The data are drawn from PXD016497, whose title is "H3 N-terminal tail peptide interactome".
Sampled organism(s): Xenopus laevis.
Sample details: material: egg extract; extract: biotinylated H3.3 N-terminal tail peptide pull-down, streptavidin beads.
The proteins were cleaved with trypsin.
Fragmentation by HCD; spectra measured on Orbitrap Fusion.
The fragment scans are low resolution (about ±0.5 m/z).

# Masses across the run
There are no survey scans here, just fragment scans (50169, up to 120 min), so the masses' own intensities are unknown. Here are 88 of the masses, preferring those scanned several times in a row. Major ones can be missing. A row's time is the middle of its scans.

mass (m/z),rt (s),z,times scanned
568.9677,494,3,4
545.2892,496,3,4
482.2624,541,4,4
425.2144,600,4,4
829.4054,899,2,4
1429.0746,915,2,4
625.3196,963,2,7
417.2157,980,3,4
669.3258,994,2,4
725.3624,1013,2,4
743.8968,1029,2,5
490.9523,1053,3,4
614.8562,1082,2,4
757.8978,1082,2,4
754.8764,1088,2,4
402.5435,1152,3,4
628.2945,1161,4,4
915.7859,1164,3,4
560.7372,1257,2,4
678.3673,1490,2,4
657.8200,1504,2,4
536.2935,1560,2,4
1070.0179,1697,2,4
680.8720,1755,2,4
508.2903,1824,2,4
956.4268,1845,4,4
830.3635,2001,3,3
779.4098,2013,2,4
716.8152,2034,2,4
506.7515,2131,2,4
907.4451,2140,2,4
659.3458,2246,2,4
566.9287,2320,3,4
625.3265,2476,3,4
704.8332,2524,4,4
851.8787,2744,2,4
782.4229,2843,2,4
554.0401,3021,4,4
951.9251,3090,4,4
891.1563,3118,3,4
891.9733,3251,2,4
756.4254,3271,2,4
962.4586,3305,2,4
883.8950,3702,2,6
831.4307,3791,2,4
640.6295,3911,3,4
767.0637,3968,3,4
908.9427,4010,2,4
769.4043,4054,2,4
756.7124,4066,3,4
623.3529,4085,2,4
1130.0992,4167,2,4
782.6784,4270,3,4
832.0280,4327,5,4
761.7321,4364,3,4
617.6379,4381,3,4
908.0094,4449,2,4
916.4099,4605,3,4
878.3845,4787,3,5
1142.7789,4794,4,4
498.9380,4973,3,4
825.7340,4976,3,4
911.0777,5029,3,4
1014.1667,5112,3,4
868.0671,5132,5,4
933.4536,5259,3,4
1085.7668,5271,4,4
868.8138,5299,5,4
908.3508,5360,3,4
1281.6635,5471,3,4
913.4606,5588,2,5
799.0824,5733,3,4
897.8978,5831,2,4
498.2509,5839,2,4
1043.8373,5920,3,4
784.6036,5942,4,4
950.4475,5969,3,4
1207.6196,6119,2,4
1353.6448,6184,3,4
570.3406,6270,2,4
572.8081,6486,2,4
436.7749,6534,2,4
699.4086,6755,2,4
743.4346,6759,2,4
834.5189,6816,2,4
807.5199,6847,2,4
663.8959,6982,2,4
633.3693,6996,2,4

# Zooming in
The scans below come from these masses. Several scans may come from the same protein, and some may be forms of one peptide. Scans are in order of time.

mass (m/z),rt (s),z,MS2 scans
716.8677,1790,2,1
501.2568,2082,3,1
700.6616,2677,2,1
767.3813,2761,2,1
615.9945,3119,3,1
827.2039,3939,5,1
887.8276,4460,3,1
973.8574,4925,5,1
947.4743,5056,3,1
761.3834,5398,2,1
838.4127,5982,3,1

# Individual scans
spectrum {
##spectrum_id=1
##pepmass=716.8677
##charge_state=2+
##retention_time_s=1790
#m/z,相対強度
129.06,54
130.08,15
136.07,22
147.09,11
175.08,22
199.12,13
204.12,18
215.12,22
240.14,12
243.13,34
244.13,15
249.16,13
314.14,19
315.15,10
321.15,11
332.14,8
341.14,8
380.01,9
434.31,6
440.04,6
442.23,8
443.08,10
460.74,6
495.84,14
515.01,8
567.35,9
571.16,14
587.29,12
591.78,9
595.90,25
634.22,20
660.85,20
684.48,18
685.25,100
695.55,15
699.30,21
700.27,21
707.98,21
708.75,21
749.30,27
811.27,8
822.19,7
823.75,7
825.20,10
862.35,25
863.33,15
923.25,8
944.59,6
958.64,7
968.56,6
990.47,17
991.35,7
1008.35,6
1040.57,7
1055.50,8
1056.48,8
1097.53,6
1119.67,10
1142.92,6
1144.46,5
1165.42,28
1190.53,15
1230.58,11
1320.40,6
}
Explained peaks: 147.09 [y1+ +K]; 204.12 [y2+ +G]; 332.14 [y3+ +Q]; 634.22 [y7+]; 749.30 [y8+ +D]; 862.35 [y9+ +I]; 990.47 [y10+ +K]; 495.84 [y10++]; 1190.53 [y12+ +AE]; 595.90 [y12++]; 243.13 [b2+ +LE]; 314.14 [b3+ +A]; 443.08 [b4+ +E]; 571.16 [b5+ +K]; 684.48 [b6+ +I]; 129.06 [y1-H2O+]; 215.12 [a2+]; 707.98 [p-H2O++]; 863.33 [y9+ isotope]; 991.35 [y10+ isotope]
Peptide candidates:
#1 LEAEKIDGGSTQGK (near certain, 99%)
Source protein: GTP-binding protein Rheb (rheb.S, A0A1L8FQH6)

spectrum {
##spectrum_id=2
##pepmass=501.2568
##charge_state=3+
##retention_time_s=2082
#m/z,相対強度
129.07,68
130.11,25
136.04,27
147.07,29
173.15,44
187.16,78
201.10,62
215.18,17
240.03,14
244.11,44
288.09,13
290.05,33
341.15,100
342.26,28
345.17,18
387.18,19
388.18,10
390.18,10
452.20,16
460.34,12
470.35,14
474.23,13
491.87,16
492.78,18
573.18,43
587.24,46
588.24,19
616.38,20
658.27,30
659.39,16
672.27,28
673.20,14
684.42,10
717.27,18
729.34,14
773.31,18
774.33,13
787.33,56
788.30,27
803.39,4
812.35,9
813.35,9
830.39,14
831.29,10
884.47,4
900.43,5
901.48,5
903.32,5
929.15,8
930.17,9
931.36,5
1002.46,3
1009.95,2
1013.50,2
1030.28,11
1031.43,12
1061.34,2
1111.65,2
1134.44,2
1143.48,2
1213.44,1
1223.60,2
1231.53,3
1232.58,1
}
Explained peaks: 147.07 [y1+ +K]; 244.11 [y2+ +P]; 341.15 [y3+ +P]; 470.35 [y4+ +E]; 573.18 [y5+ +C]; 672.27 [y6+ +V]; 773.31 [y7+ +T]; 387.18 [y7++]; 187.16 [b4++]; 616.38 [b6+ +KD]; 729.34 [b7+ +I]; 830.39 [b8+ +T]; 129.07 [y1-H2O+]; 452.20 [y4-H2O+]; 812.35 [b8-H2O+]; 1143.48 [b11-H2O+]; 673.20 [y6+ isotope]
Peptide candidates:
#1 GSDIKDITVCEPPK (likely, 65%)
#2 GSDIKDLTVCEPPK (long shot, 30%)
The sequence fits with Ile and with Leu.
Source protein: Protein LSM14 homolog B-B (lsm14b-b, Q498K9) (or a close relative)

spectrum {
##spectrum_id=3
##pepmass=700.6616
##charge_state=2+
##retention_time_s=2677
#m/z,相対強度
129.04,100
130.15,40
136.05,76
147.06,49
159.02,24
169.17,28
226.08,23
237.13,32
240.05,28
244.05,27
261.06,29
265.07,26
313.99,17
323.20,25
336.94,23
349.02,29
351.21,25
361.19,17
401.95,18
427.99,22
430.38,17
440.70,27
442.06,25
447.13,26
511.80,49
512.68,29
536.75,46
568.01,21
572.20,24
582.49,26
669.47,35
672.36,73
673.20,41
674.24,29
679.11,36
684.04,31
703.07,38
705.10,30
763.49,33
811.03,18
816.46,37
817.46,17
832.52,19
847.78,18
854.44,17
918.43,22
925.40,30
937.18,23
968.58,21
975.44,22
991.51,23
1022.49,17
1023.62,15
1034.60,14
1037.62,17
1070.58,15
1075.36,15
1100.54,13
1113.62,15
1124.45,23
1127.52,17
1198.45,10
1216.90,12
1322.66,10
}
Explained peaks: none
Peptide candidates: no peptide assigned

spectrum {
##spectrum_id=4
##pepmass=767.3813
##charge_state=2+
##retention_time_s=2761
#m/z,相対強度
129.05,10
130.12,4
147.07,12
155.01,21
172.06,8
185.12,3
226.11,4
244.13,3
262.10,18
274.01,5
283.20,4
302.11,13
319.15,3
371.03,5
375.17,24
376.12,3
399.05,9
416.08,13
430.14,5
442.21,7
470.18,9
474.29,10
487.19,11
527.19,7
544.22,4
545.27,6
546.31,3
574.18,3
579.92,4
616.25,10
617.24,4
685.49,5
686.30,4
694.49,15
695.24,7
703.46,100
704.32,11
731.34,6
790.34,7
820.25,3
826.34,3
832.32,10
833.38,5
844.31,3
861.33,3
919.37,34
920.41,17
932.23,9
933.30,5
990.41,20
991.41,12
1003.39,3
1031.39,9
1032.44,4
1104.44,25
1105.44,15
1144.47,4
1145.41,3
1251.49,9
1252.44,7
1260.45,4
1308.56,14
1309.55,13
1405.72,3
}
Explained peaks: 147.07 [y1+ +K]; 262.10 [y2+ +D]; 375.17 [y3+ +L]; 474.29 [y4+ +V]; 545.27 [y5+ +A]; 616.25 [y6+ +A]; 731.34 [y7+ +D]; 832.32 [y8+ +T]; 919.37 [y9+ +S]; 990.41 [y10+ +A]; 1104.44 [y11+ +N]; 1251.49 [y12+ +F]; 1308.56 [y13+ +G]; 1405.72 [y14+ +P]; 703.46 [y14++]; 226.11 [b3+ +GAP]; 283.20 [b4+ +G]; 430.14 [b5+ +F]; 544.22 [b6+ +N]; 244.13 [y2-H2O+]; 694.49 [y14-H2O++]; 129.05 [b2+ or y1-H2O+]; 376.12 [y3+ isotope]; 617.24 [y6+ isotope]; 833.38 [y8+ isotope]; 920.41 [y9+ isotope]; 991.41 [y10+ isotope]; 1105.44 [y11+ isotope]; 1252.44 [y12+ isotope]; 1309.55 [y13+ isotope]
Peptide candidates:
#1 GAPGFNASTDAAVLDK (near certain, 99%)
Source protein: Annexin (XELAEV_18010117mg, A0A974DTL0)

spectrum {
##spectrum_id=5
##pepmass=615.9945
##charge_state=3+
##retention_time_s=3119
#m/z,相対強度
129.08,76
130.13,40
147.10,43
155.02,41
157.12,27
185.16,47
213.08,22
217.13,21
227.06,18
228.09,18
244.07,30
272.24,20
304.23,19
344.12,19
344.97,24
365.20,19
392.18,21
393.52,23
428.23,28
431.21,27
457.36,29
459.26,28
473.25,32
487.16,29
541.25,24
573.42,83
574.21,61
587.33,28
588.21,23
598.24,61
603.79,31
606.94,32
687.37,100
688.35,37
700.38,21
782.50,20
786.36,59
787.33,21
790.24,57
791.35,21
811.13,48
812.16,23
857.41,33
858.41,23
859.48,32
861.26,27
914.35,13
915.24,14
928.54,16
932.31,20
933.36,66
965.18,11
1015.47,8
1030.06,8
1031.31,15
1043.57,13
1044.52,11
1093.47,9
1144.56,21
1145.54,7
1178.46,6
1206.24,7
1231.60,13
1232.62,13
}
Relative to scan 4, this peptide measures about 312.21 Da heavier. The peaks in common include scan 4's y1+. Shifted by that mass: that scan's y3+ to 687.37 (y6+ here), y4+ to 786.36 (y7+ here), y5+ to 857.41 (y8+ here), y6+ to 928.54 (y9+ here), y7+ to 1043.57 (y10+ here).
Explained peaks: 147.10 [y1+ +K]; 459.26 [y4+ +KAI]; 687.37 [y6+ +LD]; 344.12 [y6++]; 786.36 [y7+ +V]; 857.41 [y8+ +A]; 928.54 [y9+ +A]; 1043.57 [y10+ +D]; 1144.56 [y11+ +T]; 1231.60 [y12+ +S]; 473.25 [y14+++ +NA]; 782.50 [y15++ +F]; 811.13 [y16++ +G]; 541.25 [y16+++]; 859.48 [y17++ +P]; 598.24 [b7-NH3+]; 587.33 [a7+]; 129.08 [b2+ or y1-H2O+]; 688.35 [y6+ isotope]; 787.33 [y7+ isotope]; 858.41 [y8+ isotope]; 1145.54 [y11+ isotope]; 1232.62 [y12+ isotope]
Peptide candidates:
#1 GAPGFNASTDAAVLDKAIK (near certain, 99%)
Source protein: Annexin (XELAEV_18010117mg, A0A974DTL0)

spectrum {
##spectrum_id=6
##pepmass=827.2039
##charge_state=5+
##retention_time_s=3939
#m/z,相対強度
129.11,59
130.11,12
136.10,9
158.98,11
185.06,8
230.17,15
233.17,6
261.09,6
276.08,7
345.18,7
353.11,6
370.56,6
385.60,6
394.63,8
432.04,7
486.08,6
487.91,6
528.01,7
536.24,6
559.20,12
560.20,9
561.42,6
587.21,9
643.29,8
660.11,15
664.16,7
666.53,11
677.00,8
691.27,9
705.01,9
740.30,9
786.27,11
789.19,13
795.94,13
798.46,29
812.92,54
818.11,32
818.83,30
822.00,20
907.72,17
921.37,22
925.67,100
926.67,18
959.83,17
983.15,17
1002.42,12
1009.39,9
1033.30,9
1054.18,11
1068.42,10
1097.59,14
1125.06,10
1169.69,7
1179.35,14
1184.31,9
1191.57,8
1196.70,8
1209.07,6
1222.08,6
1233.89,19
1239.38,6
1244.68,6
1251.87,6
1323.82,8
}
Explained peaks: none
Peptide candidates: no reliable match

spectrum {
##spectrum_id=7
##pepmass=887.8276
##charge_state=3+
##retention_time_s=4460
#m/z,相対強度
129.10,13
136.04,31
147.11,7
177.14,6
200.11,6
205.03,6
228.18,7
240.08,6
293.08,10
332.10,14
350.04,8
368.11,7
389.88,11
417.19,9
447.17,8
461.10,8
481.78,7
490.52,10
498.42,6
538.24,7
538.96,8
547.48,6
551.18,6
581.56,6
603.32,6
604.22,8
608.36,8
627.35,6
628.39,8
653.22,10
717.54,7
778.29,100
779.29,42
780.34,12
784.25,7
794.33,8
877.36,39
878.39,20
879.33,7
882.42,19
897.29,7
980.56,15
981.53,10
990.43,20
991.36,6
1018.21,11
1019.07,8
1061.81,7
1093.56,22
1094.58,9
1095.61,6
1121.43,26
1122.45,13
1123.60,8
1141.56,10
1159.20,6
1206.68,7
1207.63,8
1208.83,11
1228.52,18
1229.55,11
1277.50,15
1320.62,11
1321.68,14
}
Explained peaks: 147.11 [y1+ +K]; 417.19 [y4+ +GNV]; 627.35 [y6+ +PL]; 1141.56 [y11+]; 1228.52 [y12+ +S]; 551.18 [b5+]; 794.33 [b7+ +QD]; 447.17 [b8++ +V]; 980.56 [b9+ +S]; 1093.56 [b10+ +L]; 547.48 [b10++]; 1206.68 [b11+ +L]; 1320.62 [b12+ +N]; 717.54 [b13++ +I]; 1018.21 [b19++]; 1208.83 [b23++]; 129.10 [y1-H2O+]; 228.18 [y2-H2O+]; 981.53 [b9+ isotope]; 1094.58 [b10+ isotope]; 1229.55 [y12+ isotope]
Peptide candidates:
#1 [+42.0106]-AAPLRQDVSLLNISGSQKNPLGNVK (near certain, 99%)
Source protein: Dynactin subunit 6 (dctn6.L, Q6IRC3)

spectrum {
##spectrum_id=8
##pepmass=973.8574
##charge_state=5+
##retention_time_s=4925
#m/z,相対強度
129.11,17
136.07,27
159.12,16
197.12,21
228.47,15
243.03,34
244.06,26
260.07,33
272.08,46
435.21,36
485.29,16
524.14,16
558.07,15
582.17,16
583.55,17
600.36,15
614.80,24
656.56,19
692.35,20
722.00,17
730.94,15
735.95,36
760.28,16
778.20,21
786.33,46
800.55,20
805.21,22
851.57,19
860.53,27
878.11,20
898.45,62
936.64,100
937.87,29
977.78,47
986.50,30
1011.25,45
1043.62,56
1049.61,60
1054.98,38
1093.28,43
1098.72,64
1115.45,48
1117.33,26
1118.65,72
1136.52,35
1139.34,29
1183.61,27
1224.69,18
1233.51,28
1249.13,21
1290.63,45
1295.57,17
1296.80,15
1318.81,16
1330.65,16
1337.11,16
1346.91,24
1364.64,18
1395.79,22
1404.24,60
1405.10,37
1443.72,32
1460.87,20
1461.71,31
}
Explained peaks: 851.57 [y6+]; 692.35 [y10++]; 735.95 [y11++ +S]; 800.55 [y12++ +E]; 1118.65 [y17++]; 1233.51 [y19++ +TQ[+0.9840]]; 1290.63 [y20++ +N]; 898.45 [y21+++ +L]; 1337.11 [y32+++]; 260.07 [b2+ +MQ]; 760.28 [b6+]; 986.50 [b8+ +PE]; 1115.45 [b9+ +E]; 614.80 [b10++ +L]; 1443.72 [b12+ +TN]; 786.33 [b13++ +Q]; 1224.69 [y19-H2O++]; 1395.79 [y22-H2O++]; 136.07 [immonium Y]
Peptide candidates:
#1 MQQCLRPEELTNQMNQIDLNTQ[+0.9840]HEQLEESYQQLVEEYRR (long shot, 25%)
#2 MQQCLRPEELTNQMNQIDLN[+0.9840]TQHEQLEESYQQLVEEYRR (long shot, 20%)
#3 MQQCLRPEELTNQMN[+0.9840]QIDLNTQHEQLEESYQQLVEEYRR (long shot, 20%)
#4 MQQCLRPEELTNQMNQ[+0.9840]IDLNTQHEQLEESYQQLVEEYRR (long shot, 10%)
#5 none of these (long shot, 25%)
The doubt is over which residue is modified.
Source protein: Histone acetyltransferase type B catalytic subunit (hat1.L, Q641D5), if the peptide is right

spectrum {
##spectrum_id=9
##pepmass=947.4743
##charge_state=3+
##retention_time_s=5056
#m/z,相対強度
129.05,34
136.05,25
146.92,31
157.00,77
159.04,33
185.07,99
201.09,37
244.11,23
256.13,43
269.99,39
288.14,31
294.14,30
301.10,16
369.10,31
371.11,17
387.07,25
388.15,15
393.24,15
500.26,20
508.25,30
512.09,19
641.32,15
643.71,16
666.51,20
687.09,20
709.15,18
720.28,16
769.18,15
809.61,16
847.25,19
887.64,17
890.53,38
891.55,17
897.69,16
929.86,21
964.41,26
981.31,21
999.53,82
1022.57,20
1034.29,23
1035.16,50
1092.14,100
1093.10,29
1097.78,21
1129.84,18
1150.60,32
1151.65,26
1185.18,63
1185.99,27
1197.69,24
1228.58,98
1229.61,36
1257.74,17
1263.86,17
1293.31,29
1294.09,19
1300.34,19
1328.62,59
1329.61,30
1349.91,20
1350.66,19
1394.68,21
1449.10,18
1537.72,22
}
Explained peaks: 146.92 [y1+ +K]; 294.14 [y2+ +F]; 393.24 [y3+ +V]; 508.25 [y4+ +D]; 1150.60 [y10+]; 1537.72 [y14+]; 769.18 [y14++]; 890.53 [y16++ +LE]; 964.41 [y17++ +F]; 999.53 [y18++ +A]; 1035.16 [y19++ +A]; 1092.14 [y20++ +N]; 1185.18 [y21++ +W]; 1228.58 [y22++ +S]; 1293.31 [y23++ +E]; 1328.62 [y24++ +A]; 185.07 [b2+ +AL]; 256.13 [b3+ +A]; 129.05 [y1-H2O+]; 687.09 [b13-H2O++]; 1022.57 [b19-H2O++]; 157.00 [a2+]; 159.04 [immonium W]; 1151.65 [y10+ isotope]
Peptide candidates:
#1 ALAESWNAAFLESTAKENQTAVDVFK (near certain, 99%)
Source protein: GTP-binding protein Rheb (rheb.S, A0A1L8FQH6)

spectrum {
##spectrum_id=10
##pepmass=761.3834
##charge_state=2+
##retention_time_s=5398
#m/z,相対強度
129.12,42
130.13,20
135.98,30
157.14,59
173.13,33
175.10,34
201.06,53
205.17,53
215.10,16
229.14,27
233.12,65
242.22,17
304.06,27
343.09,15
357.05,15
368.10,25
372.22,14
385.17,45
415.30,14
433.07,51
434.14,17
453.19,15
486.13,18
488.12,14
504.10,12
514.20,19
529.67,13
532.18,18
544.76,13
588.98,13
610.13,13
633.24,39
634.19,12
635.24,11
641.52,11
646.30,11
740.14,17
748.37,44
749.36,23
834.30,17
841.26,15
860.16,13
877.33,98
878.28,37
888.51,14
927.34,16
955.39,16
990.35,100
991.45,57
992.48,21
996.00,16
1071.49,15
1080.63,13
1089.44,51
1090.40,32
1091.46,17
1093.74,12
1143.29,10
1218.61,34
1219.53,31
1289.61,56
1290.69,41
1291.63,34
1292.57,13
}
Explained peaks: 175.10 [y1+ +R]; 385.17 [y3+ +PI]; 486.13 [y4+ +T]; 633.24 [y5+ +F]; 748.37 [y6+ +D]; 877.33 [y7+ +E]; 990.35 [y8+ +L]; 1089.44 [y9+ +V]; 1218.61 [y10+ +E]; 1289.61 [y11+ +A]; 233.12 [b2+ +TM]; 304.06 [b3+ +A]; 433.07 [b4+ +E]; 532.18 [b5+ +V]; 368.10 [y3-NH3+]; 1071.49 [y9-H2O+]; 215.10 [b2-H2O+]; 514.20 [b5-H2O+]; 205.17 [a2+]; 504.10 [a5+]; 434.14 [b4+ isotope]; 634.19 [y5+ isotope]; 749.36 [y6+ isotope]; 878.28 [y7+ isotope]; 991.45 [y8+ isotope]; 1090.40 [y9+ isotope]; 1219.53 [y10+ isotope]; 1290.69 [y11+ isotope]
Peptide candidates:
#1 TMAEVLEDFTPIR (near certain, 99%)
Source protein: NADH dehydrogenase [ubiquinone] 1 subunit C2 (ndufc2.S, A3KMU9)

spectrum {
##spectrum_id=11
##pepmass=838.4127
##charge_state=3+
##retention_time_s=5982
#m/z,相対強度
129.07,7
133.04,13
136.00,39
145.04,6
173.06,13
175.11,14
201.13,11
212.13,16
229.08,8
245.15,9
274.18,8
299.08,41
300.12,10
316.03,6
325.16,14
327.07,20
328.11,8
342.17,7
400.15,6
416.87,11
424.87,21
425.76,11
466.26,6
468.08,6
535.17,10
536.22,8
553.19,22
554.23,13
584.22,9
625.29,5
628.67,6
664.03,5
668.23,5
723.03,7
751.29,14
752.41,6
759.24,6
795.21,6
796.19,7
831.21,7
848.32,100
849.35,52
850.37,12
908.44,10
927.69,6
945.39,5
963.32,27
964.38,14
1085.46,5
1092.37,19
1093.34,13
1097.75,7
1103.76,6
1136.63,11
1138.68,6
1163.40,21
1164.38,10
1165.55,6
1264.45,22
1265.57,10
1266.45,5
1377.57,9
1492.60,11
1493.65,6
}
Explained peaks: 175.11 [y1+ +R]; 274.18 [y2+ +V]; 535.17 [y4+ +NF]; 751.29 [y6+ +SE]; 848.32 [y7+ +P]; 424.87 [y7++]; 963.32 [y8+ +D]; 1092.37 [y9+ +E]; 1163.40 [y10+ +A]; 1264.45 [y11+ +T]; 1377.57 [y12+ +I]; 1492.60 [y13+ +D]; 327.07 [b2+ +YY]; 584.22 [b5+ +VSA]; 795.21 [b7+ +PN]; 908.44 [b8+ +I]; 625.29 [b11++ +LDI]; 831.21 [y7-NH3+]; 945.39 [y8-H2O+]; 299.08 [a2+]; 136.00 [immonium Y]; 752.41 [y6+ isotope]; 849.35 [y7+ isotope]; 964.38 [y8+ isotope]; 1093.34 [y9+ isotope]; 1164.38 [y10+ isotope]; 1265.57 [y11+ isotope]; 1493.65 [y13+ isotope]
Peptide candidates:
#1 YYVSAPNILDITAEDPSENFVR (near certain, 99%)
Source protein: Histone acetyltransferase type B catalytic subunit (hat1.L, Q641D5)

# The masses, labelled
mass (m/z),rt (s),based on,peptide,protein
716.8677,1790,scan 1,LEAEKIDGGSTQGK,rheb.S
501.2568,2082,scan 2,GSDIKDITVCEPPK (I or L uncertain),lsm14b-b (or a close relative)
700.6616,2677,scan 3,no label,-
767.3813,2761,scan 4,GAPGFNASTDAAVLDK,Annexin (A0A974DTL0)
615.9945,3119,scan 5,GAPGFNASTDAAVLDKAIK,Annexin (A0A974DTL0)
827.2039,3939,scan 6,no label,-
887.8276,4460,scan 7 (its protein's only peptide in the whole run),[+42.0106]-AAPLRQDVSLLNISGSQKNPLGNVK,dctn6.L (rests on one peptide)
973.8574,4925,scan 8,MQQCLRPEELTNQMNQIDLNTQ[+0.9840]HEQLEESYQQLVEEYRR (only a guess),"hat1.L, if the peptide is right"
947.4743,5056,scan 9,ALAESWNAAFLESTAKENQTAVDVFK,rheb.S
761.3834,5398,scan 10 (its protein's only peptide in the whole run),TMAEVLEDFTPIR,ndufc2.S (rests on one peptide)
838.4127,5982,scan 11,YYVSAPNILDITAEDPSENFVR,hat1.L

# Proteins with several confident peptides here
- Scans 1 and 9: 2 peptides of GTP-binding protein Rheb (rheb.S, A0A1L8FQH6). These scans cover residues 136-161 and 165-178 of its 184 residues.
- Scans 4 and 5: 2 peptides of Annexin (XELAEV_18010117mg, A0A974DTL0). These scans cover residues 30-48 of its 338 residues.